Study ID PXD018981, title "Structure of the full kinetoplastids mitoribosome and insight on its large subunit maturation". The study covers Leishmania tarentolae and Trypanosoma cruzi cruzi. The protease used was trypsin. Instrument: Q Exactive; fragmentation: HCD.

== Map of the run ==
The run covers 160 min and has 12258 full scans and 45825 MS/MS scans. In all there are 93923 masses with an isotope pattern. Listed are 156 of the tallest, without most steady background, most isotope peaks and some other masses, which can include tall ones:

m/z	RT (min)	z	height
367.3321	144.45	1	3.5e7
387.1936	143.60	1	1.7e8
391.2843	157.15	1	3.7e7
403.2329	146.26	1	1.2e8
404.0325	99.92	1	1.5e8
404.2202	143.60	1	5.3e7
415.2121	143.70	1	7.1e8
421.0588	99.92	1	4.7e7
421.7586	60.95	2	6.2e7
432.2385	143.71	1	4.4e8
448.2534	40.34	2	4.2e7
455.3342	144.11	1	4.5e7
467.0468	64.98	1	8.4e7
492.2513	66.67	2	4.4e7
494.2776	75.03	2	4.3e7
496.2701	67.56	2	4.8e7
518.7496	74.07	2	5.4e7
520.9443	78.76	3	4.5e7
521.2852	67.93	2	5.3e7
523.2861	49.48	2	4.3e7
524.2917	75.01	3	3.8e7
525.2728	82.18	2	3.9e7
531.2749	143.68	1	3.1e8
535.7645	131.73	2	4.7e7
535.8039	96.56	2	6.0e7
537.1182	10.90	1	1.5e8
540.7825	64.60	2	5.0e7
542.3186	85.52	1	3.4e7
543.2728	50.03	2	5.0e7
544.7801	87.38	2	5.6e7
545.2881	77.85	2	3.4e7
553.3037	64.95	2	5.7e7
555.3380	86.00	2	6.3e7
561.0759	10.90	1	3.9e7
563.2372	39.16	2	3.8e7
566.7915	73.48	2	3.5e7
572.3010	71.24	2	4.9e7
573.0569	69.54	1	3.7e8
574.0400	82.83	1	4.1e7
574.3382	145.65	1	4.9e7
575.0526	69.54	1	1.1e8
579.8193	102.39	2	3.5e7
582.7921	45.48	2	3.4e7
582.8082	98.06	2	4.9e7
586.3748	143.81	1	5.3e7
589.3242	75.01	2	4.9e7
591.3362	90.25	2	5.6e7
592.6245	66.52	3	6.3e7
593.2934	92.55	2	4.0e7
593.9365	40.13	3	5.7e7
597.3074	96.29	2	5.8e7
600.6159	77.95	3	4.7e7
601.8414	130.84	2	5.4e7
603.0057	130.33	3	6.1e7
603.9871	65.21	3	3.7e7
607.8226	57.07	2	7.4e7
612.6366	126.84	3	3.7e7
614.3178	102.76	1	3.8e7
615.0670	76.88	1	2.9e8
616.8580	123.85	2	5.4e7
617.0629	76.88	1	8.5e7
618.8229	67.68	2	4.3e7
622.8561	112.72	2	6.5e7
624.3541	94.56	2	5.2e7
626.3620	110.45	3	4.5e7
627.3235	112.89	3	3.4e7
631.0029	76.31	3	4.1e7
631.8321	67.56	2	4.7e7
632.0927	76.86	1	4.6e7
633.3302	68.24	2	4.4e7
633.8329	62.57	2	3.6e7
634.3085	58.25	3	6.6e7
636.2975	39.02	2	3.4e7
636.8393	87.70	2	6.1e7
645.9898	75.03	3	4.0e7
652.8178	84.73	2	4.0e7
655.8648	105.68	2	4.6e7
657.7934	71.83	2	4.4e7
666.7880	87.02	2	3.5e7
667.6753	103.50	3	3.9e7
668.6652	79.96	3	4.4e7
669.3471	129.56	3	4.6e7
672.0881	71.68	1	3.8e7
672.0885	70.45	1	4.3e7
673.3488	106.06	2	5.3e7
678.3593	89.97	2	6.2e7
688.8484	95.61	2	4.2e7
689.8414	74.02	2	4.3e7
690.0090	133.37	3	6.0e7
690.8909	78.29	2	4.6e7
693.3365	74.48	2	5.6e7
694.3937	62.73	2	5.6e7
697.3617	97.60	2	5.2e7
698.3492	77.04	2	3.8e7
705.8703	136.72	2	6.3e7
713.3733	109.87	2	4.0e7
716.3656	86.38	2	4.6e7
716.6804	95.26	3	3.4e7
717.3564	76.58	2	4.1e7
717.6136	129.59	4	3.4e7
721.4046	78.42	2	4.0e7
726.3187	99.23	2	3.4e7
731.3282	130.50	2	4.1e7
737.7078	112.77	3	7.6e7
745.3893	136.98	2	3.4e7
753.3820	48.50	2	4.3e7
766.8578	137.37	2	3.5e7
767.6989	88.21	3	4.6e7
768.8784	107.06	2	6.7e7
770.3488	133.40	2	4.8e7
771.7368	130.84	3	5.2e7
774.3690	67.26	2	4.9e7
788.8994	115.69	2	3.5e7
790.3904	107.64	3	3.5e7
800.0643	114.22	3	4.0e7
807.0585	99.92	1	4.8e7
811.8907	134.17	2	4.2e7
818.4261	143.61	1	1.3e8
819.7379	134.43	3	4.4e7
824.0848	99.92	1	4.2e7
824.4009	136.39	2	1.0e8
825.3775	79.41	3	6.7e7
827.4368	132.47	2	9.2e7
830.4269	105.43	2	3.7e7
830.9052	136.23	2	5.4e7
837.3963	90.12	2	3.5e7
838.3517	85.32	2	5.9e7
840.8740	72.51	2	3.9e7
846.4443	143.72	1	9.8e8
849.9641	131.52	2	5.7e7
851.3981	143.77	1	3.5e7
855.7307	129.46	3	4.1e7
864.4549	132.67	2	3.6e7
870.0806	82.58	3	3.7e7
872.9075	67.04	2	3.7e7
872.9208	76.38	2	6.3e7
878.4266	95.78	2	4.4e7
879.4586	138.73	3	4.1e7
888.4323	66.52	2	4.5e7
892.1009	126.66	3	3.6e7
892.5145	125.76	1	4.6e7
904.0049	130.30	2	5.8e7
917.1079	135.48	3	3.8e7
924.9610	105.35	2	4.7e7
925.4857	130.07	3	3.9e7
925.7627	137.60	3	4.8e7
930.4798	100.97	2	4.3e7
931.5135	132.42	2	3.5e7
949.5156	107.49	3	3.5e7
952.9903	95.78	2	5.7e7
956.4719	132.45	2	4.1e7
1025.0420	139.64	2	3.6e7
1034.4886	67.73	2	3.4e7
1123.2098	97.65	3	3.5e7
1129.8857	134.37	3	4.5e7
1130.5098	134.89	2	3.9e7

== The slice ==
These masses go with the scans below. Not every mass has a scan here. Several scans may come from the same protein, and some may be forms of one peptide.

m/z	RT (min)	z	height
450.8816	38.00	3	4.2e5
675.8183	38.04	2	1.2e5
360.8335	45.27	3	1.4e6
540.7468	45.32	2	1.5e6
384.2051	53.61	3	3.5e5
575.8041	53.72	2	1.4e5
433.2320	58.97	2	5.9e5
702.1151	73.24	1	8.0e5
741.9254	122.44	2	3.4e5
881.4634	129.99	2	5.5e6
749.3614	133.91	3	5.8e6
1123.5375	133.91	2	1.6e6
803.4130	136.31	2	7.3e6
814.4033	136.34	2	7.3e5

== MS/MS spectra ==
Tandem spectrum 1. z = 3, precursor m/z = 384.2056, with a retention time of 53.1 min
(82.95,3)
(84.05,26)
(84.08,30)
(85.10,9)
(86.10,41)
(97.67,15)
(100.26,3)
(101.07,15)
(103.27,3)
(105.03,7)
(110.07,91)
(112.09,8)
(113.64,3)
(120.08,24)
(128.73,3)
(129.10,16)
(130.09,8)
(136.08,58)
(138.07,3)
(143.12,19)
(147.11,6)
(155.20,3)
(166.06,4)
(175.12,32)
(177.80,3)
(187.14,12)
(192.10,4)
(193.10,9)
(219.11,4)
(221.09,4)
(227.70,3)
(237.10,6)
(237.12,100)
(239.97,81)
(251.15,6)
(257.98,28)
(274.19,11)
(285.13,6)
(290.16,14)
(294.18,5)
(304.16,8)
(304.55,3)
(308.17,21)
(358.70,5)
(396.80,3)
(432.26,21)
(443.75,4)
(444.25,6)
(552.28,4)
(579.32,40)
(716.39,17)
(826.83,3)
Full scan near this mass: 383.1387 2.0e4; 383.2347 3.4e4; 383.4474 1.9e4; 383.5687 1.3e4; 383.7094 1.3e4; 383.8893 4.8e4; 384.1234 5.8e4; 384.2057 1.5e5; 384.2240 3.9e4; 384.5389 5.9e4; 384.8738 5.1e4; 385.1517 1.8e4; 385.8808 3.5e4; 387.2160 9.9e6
Identified fragments: [(175.12, "y1 +R"), (304.16, "y2 +E"), (432.26, "y3 +K"), (579.32, "y4 +F"), (716.39, "y5 +H"), (358.70, "y5^2"), (443.75, "y7^2 +GL"), (237.12, "a2"), (193.10, "YG-28 internal"), (221.09, "YG internal"), (251.15, "LH internal"), (285.13, "HF internal"), (308.17, "GLH internal"), (84.05, "imm E-18"), (84.08, "imm K-17"), (86.10, "imm L/I"), (110.07, "imm H"), (112.09, "imm R-17"), (120.08, "imm F"), (136.08, "imm Y")]
Putative IDs:
1. TYGLHFKER | secure, 99%
Protein: Uncharacterized protein (LtaPh_3421600, A0A640KXP7)

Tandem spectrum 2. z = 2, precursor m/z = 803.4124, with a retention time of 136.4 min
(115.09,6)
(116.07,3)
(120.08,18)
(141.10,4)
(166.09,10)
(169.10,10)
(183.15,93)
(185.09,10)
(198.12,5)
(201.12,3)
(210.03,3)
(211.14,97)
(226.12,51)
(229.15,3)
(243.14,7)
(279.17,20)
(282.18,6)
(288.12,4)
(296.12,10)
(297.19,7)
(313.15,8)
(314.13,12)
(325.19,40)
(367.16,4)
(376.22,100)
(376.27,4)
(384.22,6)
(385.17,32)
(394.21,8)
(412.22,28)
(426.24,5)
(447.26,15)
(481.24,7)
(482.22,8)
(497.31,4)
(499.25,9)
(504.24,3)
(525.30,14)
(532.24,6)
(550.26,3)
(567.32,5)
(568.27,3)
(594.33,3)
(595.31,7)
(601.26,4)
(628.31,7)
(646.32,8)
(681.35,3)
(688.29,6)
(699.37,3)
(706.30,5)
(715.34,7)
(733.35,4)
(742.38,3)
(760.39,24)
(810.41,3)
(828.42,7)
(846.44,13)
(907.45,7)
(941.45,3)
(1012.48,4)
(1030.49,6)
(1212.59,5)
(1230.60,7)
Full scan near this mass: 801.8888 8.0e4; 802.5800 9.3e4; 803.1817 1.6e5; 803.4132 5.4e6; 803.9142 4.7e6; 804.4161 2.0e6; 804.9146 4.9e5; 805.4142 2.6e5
Identified fragments: [(166.09, "y1 +F"), (279.17, "y2 +L"), (376.22, "y3 +P"), (447.26, "y4 +A"), (760.39, "y7 +PSE"), (907.45, "y8 +F"), (201.12, "b2 +IS"), (426.24, "b4 +PQ"), (525.30, "b5 +V"), (699.37, "b7 +SS"), (846.44, "b8 +F"), (1230.60, "b12"), (742.38, "y7-18"), (594.33, "b6-18"), (595.31, "b6-17"), (681.35, "b7-18"), (828.42, "b8-18"), (1212.59, "b12-18"), (497.31, "a5"), (282.18, "APL internal"), (288.12, "SEA internal"), (296.12, "PSE-18 internal"), (313.15, "SPQ internal"), (314.13, "PSE internal"), (325.19, "PQV internal"), (385.17, "PSEA internal"), (412.22, "SPQV internal"), (482.22, "PSEAP internal"), (499.25, "PQVSS internal"), (646.32, "PQVSSF internal"), (120.08, "imm F")]
Putative IDs:
1. ISPQVSSFPSEAPLF | secure, 99%
Protein: [acyl-carrier-protein] S-malonyltransferase (LtaPh_3535100, A0A640KTC9)

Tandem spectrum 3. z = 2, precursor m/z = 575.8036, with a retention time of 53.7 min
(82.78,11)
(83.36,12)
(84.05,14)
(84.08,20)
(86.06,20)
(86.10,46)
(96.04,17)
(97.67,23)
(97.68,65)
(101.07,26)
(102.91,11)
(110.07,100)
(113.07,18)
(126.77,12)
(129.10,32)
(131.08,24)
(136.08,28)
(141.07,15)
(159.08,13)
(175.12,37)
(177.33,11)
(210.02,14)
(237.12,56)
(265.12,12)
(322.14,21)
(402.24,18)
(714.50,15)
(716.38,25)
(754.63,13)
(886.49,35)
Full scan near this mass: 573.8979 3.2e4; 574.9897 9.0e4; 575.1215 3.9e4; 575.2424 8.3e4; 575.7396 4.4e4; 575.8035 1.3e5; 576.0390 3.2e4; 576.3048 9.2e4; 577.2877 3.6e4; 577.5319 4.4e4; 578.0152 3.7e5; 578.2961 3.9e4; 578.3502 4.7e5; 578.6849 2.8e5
Identified fragments: [(175.12, "y1 +R"), (716.38, "y5"), (886.49, "y7 +GL"), (265.12, "b2 +TY"), (322.14, "b3 +G"), (237.12, "a2"), (84.05, "imm E-18"), (84.08, "imm K-17"), (86.10, "imm L/I"), (110.07, "imm H"), (136.08, "imm Y")]
Putative IDs:
1. TYGLHFKER | probable, 95%
Protein: Uncharacterized protein (LtaPh_3421600, A0A640KXP7)

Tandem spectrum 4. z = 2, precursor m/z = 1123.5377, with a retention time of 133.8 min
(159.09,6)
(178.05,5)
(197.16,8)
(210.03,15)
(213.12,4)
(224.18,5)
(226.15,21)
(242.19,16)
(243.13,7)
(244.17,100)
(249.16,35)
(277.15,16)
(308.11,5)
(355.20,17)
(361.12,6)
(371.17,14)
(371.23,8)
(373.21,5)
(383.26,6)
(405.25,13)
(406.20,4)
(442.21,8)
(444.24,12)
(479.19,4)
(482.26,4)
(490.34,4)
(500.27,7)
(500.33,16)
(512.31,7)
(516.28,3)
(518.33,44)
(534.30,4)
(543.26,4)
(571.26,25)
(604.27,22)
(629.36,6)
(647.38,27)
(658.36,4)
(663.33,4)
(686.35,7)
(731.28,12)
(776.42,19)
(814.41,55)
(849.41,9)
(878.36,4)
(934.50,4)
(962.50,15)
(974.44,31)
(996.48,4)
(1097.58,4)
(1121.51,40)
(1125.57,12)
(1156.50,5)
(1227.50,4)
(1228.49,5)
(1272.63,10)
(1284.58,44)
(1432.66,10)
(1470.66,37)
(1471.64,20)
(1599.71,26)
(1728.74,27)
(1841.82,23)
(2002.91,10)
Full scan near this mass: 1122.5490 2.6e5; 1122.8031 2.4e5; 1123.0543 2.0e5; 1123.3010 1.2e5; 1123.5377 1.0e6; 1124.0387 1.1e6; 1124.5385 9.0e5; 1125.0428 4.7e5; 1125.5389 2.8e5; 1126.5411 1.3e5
Identified fragments: [(244.17, "y2 +PK"), (373.21, "y3 +E"), (444.24, "y4 +A"), (604.27, "y5 +C(+57.02)"), (814.41, "y7 +PL"), (974.44, "y8 +C(+57.02)"), (1121.51, "y9 +F"), (1284.58, "y10 +Y"), (1470.66, "y11 +W"), (1599.71, "y12 +E"), (1728.74, "y13 +E"), (1841.82, "y14 +L"), (277.15, "b2 +YL"), (405.25, "b3 +K"), (518.33, "b4 +L"), (647.38, "b5 +E"), (776.42, "b6 +E"), (962.50, "b7 +W"), (1125.57, "b8 +Y"), (1272.63, "b9 +F"), (1432.66, "b10 +C(+57.02)"), (2002.91, "b15"), (226.15, "y2-18"), (355.20, "y3-18"), (629.36, "b5-18"), (249.16, "a2"), (490.34, "a4"), (242.19, "LK internal"), (243.13, "LE internal"), (308.11, "FC(+57.02) internal"), (361.12, "C(+57.02)AE internal"), (371.17, "C(+57.02)PL internal"), (371.23, "KLE internal"), (442.21, "PLC(+57.02)A internal"), (479.19, "EWY internal"), (500.27, "KLEE internal"), (571.26, "PLC(+57.02)AE internal"), (159.09, "imm W")]
Putative IDs:
1. YLKLEEWYFC(+57.02)PLC(+57.02)AEPK | secure, 99%
Protein: Uncharacterized protein (LtaPh_3421600, A0A640KXP7)

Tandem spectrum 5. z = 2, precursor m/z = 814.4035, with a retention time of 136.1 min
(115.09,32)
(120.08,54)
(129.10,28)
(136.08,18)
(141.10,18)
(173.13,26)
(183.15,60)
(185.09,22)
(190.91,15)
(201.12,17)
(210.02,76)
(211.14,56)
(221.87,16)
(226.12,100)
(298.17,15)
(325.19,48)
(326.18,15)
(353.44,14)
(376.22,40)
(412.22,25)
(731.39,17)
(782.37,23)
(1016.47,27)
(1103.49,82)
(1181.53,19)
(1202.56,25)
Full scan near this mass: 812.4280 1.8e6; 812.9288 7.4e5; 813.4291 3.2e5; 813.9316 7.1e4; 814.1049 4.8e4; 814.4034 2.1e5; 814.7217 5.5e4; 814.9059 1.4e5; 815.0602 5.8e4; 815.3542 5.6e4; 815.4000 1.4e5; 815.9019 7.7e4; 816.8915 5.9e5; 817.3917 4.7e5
Against scan 2, the neutral mass is about 21.98 Da heavier. The peaks in common include that scan's b2 and y3. Shifted by that mass: scan 2's y7 to 782.37.
Identified fragments: [(376.22, "y3 +PLF"), (782.37, "y7"), (1016.47, "y9 +SF"), (1103.49, "y10 +S"), (1202.56, "y11 +V"), (201.12, "b2 +IS"), (298.17, "b3 +P"), (1181.53, "b11"), (173.13, "a2"), (325.19, "PQV internal"), (412.22, "SPQV internal"), (120.08, "imm F")]
Putative IDs:
1. ISPQVSSFPSEAPLF + a sodium ion in place of a proton (+21.982 Da) (site open) | probable, 90%
Protein: [acyl-carrier-protein] S-malonyltransferase (LtaPh_3535100, A0A640KTC9)

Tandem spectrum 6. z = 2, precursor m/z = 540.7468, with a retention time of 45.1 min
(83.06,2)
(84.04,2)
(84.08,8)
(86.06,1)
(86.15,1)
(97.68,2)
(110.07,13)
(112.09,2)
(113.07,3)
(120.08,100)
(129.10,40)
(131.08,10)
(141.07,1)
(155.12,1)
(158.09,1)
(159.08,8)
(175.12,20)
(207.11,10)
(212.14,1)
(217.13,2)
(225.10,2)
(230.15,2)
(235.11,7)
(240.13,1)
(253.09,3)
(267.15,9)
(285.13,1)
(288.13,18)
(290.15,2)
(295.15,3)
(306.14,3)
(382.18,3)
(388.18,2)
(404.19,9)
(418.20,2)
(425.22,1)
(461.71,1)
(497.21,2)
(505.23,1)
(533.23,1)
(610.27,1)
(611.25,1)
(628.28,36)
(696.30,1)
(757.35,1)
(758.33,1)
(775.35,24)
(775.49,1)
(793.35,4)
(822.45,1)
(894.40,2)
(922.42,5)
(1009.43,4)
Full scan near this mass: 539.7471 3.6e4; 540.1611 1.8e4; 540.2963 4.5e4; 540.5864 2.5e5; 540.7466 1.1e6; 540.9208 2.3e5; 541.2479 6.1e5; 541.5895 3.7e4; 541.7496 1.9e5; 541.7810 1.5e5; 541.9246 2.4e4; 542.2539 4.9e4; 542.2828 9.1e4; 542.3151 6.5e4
Identified fragments: [(175.12, "y1 +R"), (290.15, "y2 +D"), (404.19, "y3 +N"), (628.28, "y5 +SH"), (775.35, "y6 +F"), (388.18, "y6^2"), (922.42, "y7 +F"), (461.71, "y7^2"), (505.23, "y8^2 +S"), (159.08, "b2 +AS"), (306.14, "b3 +F"), (158.09, "y1-17"), (610.27, "y5-18"), (611.25, "y5-17"), (758.33, "y6-17"), (141.07, "b2-18"), (288.13, "b3-18"), (131.08, "a2"), (207.11, "SF-28 internal"), (225.10, "SH internal"), (235.11, "SF internal"), (267.15, "FF-28 internal"), (295.15, "FF internal"), (110.07, "imm H"), (112.09, "imm R-17"), (120.08, "imm F")]
Putative IDs:
1. ASFFSHNDR | secure, 99%
Protein: [acyl-carrier-protein] S-malonyltransferase (LtaPh_3535100, A0A640KTC9)

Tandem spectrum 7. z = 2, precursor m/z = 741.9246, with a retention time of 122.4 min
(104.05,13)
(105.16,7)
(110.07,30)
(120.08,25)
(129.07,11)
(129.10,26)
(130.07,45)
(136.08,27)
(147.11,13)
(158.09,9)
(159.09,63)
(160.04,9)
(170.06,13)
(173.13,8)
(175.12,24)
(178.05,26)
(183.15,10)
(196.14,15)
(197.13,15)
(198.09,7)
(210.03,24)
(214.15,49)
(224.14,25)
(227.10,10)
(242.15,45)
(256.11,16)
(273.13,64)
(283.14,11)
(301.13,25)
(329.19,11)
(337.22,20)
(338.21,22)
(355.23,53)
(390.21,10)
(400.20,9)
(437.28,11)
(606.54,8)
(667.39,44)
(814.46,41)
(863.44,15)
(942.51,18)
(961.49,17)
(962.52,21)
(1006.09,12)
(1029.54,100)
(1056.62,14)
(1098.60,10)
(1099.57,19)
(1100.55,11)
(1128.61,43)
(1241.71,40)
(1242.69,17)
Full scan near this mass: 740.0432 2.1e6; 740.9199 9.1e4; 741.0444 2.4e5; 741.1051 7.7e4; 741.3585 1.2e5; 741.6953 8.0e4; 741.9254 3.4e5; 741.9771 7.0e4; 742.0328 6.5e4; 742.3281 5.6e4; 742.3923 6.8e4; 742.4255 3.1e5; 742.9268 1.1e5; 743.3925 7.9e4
Identified fragments: [(175.12, "y1 +R"), (329.19, "y3 +GP"), (667.39, "y6 +PQL"), (814.46, "y7 +F"), (942.51, "y8 +Q"), (1029.54, "y9 +S"), (1128.61, "y10 +V"), (1241.71, "y11 +L"), (242.15, "b2 +QL"), (355.23, "b3 +L"), (158.09, "y1-17"), (224.14, "b2-18"), (337.22, "b3-18"), (338.21, "b3-17"), (437.28, "b4-17"), (214.15, "a2"), (120.08, "imm F")]
Putative IDs:
1. QLLVSQFPQLGPR | secure, 99%
Protein: 28 kDa guide RNA binding protein (Q94UZ6)

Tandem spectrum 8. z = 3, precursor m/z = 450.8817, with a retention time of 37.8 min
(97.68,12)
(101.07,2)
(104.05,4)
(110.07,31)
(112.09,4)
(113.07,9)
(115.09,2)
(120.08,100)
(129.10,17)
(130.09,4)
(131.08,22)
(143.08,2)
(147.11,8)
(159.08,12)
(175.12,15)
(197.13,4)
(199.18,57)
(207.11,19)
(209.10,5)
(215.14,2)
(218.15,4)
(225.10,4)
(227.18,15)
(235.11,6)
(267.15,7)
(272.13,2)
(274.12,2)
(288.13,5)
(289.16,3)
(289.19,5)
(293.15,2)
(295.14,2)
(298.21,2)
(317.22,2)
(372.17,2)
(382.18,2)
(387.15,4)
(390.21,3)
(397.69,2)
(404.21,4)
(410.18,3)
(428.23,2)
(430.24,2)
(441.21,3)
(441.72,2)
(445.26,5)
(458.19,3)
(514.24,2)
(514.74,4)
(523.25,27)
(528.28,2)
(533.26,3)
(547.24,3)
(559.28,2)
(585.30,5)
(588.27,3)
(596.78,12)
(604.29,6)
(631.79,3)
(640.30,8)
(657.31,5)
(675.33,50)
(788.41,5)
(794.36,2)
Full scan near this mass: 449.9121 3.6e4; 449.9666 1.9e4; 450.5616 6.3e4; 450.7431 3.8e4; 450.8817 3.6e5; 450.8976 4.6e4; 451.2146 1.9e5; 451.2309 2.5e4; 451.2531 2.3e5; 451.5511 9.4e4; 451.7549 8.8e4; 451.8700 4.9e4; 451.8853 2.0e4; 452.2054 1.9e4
Compared with scan 6, this peptide measures about 270.14 Da heavier. Recurring here: scan 6's b2 and y1. Shifted by that mass, divided by the ion's charge: that scan's y6^2 to 523.25 (y8^2 here), y7^2 to 596.78 (y9^2 here), y8^2 to 640.30 (y10^2 here).
Identified fragments: [(175.12, "y1 +R"), (289.16, "y2 +N"), (445.26, "y3 +R"), (523.25, "y8^2"), (596.78, "y9^2 +F"), (640.30, "y10^2 +S"), (159.08, "b2 +AS"), (272.13, "y2-17"), (428.23, "y3-17"), (657.31, "y5-17"), (794.36, "y6-17"), (397.69, "y6-17^2"), (514.24, "y8-18^2"), (514.74, "y8-17^2"), (588.27, "y9-17^2"), (631.79, "y10-17^2"), (288.13, "b3-18"), (131.08, "a2"), (207.11, "SF-28 internal"), (225.10, "SH internal"), (235.11, "SF internal"), (267.15, "FF-28 internal"), (295.14, "FF internal"), (372.17, "FSH internal"), (110.07, "imm H"), (112.09, "imm R-17"), (120.08, "imm F")]
Putative IDs:
1. ASFFSHNDRNR | secure, 99%
Protein: [acyl-carrier-protein] S-malonyltransferase (LtaPh_3535100, A0A640KTC9)

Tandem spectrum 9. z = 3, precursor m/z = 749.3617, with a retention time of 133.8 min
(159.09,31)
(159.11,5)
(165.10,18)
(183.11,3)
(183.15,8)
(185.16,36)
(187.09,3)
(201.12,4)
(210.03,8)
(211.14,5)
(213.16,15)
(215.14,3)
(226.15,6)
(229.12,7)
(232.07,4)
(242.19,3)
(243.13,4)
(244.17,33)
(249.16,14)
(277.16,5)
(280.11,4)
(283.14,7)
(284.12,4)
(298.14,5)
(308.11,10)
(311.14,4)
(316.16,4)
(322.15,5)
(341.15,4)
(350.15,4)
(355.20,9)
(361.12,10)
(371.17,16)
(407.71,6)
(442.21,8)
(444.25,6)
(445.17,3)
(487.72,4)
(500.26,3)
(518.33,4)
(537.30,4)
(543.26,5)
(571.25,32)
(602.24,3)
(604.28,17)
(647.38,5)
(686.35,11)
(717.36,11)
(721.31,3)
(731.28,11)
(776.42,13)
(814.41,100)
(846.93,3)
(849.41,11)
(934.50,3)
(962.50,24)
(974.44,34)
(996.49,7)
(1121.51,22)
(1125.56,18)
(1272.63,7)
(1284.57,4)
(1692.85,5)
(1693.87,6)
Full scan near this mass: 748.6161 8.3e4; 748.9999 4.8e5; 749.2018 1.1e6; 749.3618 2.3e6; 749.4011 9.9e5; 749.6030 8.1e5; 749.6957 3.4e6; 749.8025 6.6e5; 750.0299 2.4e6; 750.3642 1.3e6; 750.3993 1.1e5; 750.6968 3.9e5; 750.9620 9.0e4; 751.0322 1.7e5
Same neutral mass as scan 4, in a different charge state and at about the same time. Recurring here: scan 4's b9, y2, y4, y5, y7, y8, y9 and y10.
Identified fragments: [(244.17, "y2 +PK"), (444.25, "y4 +AE"), (604.28, "y5 +C(+57.02)"), (717.36, "y6 +L"), (814.41, "y7 +P"), (407.71, "y7^2"), (974.44, "y8 +C(+57.02)"), (487.72, "y8^2"), (1121.51, "y9 +F"), (1284.57, "y10 +Y"), (277.16, "b2 +YL"), (518.33, "b4 +KL"), (647.38, "b5 +E"), (776.42, "b6 +E"), (962.50, "b7 +W"), (1125.56, "b8 +Y"), (1272.63, "b9 +F"), (226.15, "y2-18"), (355.20, "y3-18"), (249.16, "a2"), (934.50, "a7"), (183.15, "PL-28 internal"), (211.14, "PL internal"), (215.14, "LE-28 internal"), (232.07, "C(+57.02)A internal"), (242.19, "LK internal"), (243.13, "LE internal"), (280.11, "FC(+57.02)-28 internal"), (283.14, "YF-28 internal"), (308.11, "FC(+57.02) internal"), (311.14, "YF internal"), (322.15, "WY-28 internal"), (350.15, "WY internal"), (361.12, "C(+57.02)AE internal"), (371.17, "C(+57.02)PL internal"), (442.21, "PLC(+57.02)A internal"), (445.17, "EEW internal"), (571.25, "PLC(+57.02)AE internal"), (159.09, "imm W")]
Putative IDs:
1. YLKLEEWYFC(+57.02)PLC(+57.02)AEPK | secure, 99%
Protein: Uncharacterized protein (LtaPh_3421600, A0A640KXP7)

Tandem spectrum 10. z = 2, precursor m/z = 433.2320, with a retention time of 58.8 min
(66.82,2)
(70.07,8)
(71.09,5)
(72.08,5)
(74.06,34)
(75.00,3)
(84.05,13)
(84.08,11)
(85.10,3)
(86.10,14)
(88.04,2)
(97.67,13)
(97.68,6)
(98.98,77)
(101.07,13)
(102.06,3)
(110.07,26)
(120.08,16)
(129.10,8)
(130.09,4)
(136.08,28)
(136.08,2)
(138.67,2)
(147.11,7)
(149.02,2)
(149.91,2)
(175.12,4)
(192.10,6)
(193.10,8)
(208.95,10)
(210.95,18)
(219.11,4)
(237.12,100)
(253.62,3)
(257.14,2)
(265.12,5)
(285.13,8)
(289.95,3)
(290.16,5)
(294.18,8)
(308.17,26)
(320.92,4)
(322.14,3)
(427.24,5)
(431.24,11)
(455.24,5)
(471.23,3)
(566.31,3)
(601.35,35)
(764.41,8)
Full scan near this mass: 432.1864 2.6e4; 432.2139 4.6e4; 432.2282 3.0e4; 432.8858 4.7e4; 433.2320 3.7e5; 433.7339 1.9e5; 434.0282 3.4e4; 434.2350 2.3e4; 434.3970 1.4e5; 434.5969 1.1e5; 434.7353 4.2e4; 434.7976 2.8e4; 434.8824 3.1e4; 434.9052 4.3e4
Relative to scan 3, this peptide measures about 285.14 Da lighter. Shared peaks include that scan's b2 and b3. Shifted by that mass: that scan's y5 to 431.24 (y3 here), y7 to 601.35 (y5 here).
Identified fragments: [(147.11, "y1 +K"), (294.18, "y2 +F"), (431.24, "y3 +H"), (601.35, "y5 +GL"), (764.41, "y6 +Y"), (265.12, "b2 +TY"), (322.14, "b3 +G"), (129.10, "y1-18"), (130.09, "y1-17"), (74.06, "a1"), (237.12, "a2"), (257.14, "HF-28 internal"), (285.13, "HF internal"), (308.17, "GLH internal"), (455.24, "GLHF internal"), (471.23, "YGLH internal"), (84.08, "imm K-17"), (86.10, "imm L/I"), (110.07, "imm H"), (120.08, "imm F"), (136.08, "imm Y")]
Putative IDs:
1. TYGLHFK | secure, 99%
Protein: Uncharacterized protein (LtaPh_3421600, A0A640KXP7)

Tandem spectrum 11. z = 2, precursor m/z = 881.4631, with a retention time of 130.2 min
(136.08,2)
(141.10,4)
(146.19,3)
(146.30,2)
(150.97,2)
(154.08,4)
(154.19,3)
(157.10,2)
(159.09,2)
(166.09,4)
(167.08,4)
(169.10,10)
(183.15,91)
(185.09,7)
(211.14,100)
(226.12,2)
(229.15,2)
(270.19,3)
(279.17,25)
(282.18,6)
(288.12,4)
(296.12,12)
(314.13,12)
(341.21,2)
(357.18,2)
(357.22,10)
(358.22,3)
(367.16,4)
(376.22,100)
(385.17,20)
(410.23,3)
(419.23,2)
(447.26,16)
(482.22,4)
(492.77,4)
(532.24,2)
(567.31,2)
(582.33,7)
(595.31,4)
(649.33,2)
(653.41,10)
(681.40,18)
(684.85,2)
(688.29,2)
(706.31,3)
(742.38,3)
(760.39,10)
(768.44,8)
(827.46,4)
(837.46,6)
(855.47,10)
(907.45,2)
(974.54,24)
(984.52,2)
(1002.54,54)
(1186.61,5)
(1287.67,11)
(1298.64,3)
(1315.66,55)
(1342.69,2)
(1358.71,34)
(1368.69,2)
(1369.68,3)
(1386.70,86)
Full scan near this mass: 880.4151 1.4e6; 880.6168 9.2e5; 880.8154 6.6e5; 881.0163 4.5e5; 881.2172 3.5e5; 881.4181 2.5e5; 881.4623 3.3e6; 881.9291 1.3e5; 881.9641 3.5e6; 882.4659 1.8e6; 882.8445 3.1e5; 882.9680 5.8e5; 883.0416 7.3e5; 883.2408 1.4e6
Relative to scan 2, this peptide measures about 156.10 Da heavier. The peaks in common include that scan's y1, y2, y3, y4, y7 and y8. Shifted by that mass: scan 2's b2 to 357.22 (b3 here), b4 to 582.33 (b5 here), b5 to 681.40 (b6 here), b7 to 855.47 (b8 here), b8 to 1002.54 (b9 here).
Identified fragments: [(166.09, "y1 +F"), (279.17, "y2 +L"), (376.22, "y3 +P"), (447.26, "y4 +A"), (760.39, "y7 +PSE"), (907.45, "y8 +F"), (270.19, "b2 +RI"), (357.22, "b3 +S"), (582.33, "b5 +PQ"), (681.40, "b6 +V"), (768.44, "b7 +S"), (855.47, "b8 +S"), (1002.54, "b9 +F"), (1186.61, "b11 +PS"), (1315.66, "b12 +E"), (1386.70, "b13 +A"), (742.38, "b14^2 +P"), (358.22, "y3-18"), (837.46, "b8-18"), (419.23, "b8-18^2"), (984.52, "b9-18"), (492.77, "b9-18^2"), (1298.64, "b12-17"), (649.33, "b12-18^2"), (1368.69, "b13-18"), (1369.68, "b13-17"), (684.85, "b13-18^2"), (653.41, "a6"), (974.54, "a9"), (1287.67, "a12"), (1358.71, "a13"), (141.10, "AP-28 internal"), (157.10, "SP-28 internal"), (167.08, "SP-18 internal"), (169.10, "AP internal"), (183.15, "PL-28 internal"), (185.09, "SP internal"), (211.14, "PL internal"), (226.12, "PQ internal"), (282.18, "APL internal"), (288.12, "SEA internal"), (296.12, "PSE-18 internal"), (314.13, "PSE internal"), (385.17, "PSEA internal"), (482.22, "PSEAP internal"), (595.31, "PSEAPL internal")]
Putative IDs:
1. RISPQVSSFPSEAPLF | secure, 99%
Protein: [acyl-carrier-protein] S-malonyltransferase (LtaPh_3535100, A0A640KTC9)

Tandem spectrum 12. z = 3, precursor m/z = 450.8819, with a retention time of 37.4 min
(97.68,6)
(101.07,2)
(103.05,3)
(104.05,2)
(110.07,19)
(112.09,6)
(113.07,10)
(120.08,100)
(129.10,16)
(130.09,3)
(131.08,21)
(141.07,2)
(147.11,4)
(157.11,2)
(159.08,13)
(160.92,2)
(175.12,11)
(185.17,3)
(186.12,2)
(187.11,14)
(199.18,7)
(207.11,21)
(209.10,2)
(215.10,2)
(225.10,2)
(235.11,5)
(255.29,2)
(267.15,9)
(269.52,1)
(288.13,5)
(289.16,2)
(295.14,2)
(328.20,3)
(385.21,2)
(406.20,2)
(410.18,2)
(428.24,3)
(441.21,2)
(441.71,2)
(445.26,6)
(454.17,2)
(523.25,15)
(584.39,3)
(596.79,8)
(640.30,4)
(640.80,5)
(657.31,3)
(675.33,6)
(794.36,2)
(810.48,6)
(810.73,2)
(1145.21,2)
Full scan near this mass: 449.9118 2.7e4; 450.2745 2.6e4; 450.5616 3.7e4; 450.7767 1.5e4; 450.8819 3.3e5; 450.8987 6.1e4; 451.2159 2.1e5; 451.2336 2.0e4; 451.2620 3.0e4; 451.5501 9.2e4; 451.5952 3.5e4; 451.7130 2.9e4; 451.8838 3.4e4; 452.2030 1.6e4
The same precursor as scan 8 and at about the same time. Shared peaks include that scan's b2, y1, y2, y3, y8^2, y9^2 and y10^2.
Identified fragments: [(175.12, "y1 +R"), (289.16, "y2 +N"), (445.26, "y3 +R"), (406.20, "y6^2 +HND"), (523.25, "y8^2 +FS"), (596.79, "y9^2 +F"), (640.30, "y10^2 +S"), (159.08, "b2 +AS"), (157.11, "y1-18"), (428.24, "y3-17"), (657.31, "y5-17"), (441.21, "y7-17^2"), (141.07, "b2-18"), (288.13, "b3-18"), (131.08, "a2"), (207.11, "SF-28 internal"), (225.10, "SH internal"), (235.11, "SF internal"), (267.15, "FF-28 internal"), (295.14, "FF internal"), (454.17, "SHND internal"), (110.07, "imm H"), (112.09, "imm R-17"), (120.08, "imm F"), (441.71, "y7-17^2 M+1"), (640.80, "y10^2 M+1")]
Putative IDs:
1. ASFFSHNDRNR | secure, 99%
Protein: [acyl-carrier-protein] S-malonyltransferase (LtaPh_3535100, A0A640KTC9)

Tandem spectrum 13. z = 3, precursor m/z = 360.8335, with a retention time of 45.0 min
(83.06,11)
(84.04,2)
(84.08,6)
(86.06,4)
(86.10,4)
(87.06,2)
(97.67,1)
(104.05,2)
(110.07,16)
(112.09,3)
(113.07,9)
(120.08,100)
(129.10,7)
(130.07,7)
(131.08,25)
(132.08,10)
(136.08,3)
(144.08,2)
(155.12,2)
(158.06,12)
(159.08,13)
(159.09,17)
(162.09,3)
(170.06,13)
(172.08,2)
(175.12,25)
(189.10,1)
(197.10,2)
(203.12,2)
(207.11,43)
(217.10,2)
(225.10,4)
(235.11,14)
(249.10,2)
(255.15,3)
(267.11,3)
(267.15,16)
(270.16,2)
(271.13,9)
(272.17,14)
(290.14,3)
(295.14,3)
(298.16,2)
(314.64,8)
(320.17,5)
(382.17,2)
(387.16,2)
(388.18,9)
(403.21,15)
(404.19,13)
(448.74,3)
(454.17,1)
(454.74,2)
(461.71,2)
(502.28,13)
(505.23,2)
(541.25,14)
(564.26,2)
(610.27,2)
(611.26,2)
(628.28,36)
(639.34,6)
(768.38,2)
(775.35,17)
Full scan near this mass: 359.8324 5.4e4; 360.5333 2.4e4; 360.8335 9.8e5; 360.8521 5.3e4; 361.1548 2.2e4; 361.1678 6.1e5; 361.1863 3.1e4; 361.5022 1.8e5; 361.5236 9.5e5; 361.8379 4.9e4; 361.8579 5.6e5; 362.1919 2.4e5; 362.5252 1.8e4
The same neutral mass as scan 6, at another charge and at about the same time. Shared peaks include that scan's y1, y2, y3, y5, y6, y6^2, y7^2 and y8^2.
Identified fragments: [(175.12, "y1 +R"), (290.14, "y2 +D"), (404.19, "y3 +N"), (541.25, "y4 +H"), (271.13, "y4^2"), (628.28, "y5 +S"), (314.64, "y5^2"), (775.35, "y6 +F"), (388.18, "y6^2"), (461.71, "y7^2 +F"), (505.23, "y8^2 +S"), (159.08, "b2 +AS"), (387.16, "y3-17"), (610.27, "y5-18"), (611.26, "y5-17"), (131.08, "a2"), (197.10, "SH-28 internal"), (207.11, "SF-28 internal"), (217.10, "SF-18 internal"), (225.10, "SH internal"), (235.11, "SF internal"), (267.15, "FF-28 internal"), (295.14, "FF internal"), (382.17, "SFF internal"), (454.17, "SHND internal"), (87.06, "imm N"), (110.07, "imm H"), (112.09, "imm R-17"), (120.08, "imm F")]
Putative IDs:
1. ASFFSHNDR | secure, 99%
Protein: [acyl-carrier-protein] S-malonyltransferase (LtaPh_3535100, A0A640KTC9)
Probably mixed in: WKEHVMPR/3 at m/z 361.52, with y2 272.17, y3 403.21, y4 502.28, y5 639.34, y6 768.38

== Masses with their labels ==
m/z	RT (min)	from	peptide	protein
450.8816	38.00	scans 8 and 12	ASFFSHNDRNR	[acyl-carrier-protein] S-malonyltransferase (A0A640KTC9)
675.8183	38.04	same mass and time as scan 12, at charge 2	ASFFSHNDRNR	[acyl-carrier-protein] S-malonyltransferase (A0A640KTC9)
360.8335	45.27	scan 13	ASFFSHNDR	[acyl-carrier-protein] S-malonyltransferase (A0A640KTC9)
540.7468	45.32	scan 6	ASFFSHNDR	[acyl-carrier-protein] S-malonyltransferase (A0A640KTC9)
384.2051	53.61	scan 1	TYGLHFKER	Uncharacterized protein (A0A640KXP7)
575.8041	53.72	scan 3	TYGLHFKER	Uncharacterized protein (A0A640KXP7)
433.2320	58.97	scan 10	TYGLHFK	Uncharacterized protein (A0A640KXP7)
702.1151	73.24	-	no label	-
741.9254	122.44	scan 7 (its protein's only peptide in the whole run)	QLLVSQFPQLGPR	28 kDa guide RNA binding protein (Q94UZ6) (rests on one peptide)
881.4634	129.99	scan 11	RISPQVSSFPSEAPLF	[acyl-carrier-protein] S-malonyltransferase (A0A640KTC9)
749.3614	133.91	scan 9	YLKLEEWYFC(+57.02)PLC(+57.02)AEPK	Uncharacterized protein (A0A640KXP7)
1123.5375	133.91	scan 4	YLKLEEWYFC(+57.02)PLC(+57.02)AEPK	Uncharacterized protein (A0A640KXP7)
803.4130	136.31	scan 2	ISPQVSSFPSEAPLF	[acyl-carrier-protein] S-malonyltransferase (A0A640KTC9)
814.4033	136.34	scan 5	ISPQVSSFPSEAPLF plus a sodium ion in place of a proton (+21.982 Da), site not determined	[acyl-carrier-protein] S-malonyltransferase (A0A640KTC9)

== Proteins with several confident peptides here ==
- Scans 1, 3, 4, 9 and 10: 3 peptides of Uncharacterized protein (LtaPh_3421600, A0A640KXP7). These scans cover residues 42-67 of its 83 residues.
- Scans 2, 5, 6, 8, 11, 12 and 13: 4 peptides of [acyl-carrier-protein] S-malonyltransferase (LtaPh_3535100, A0A640KTC9). These scans cover residues 506-532 of its 532 residues.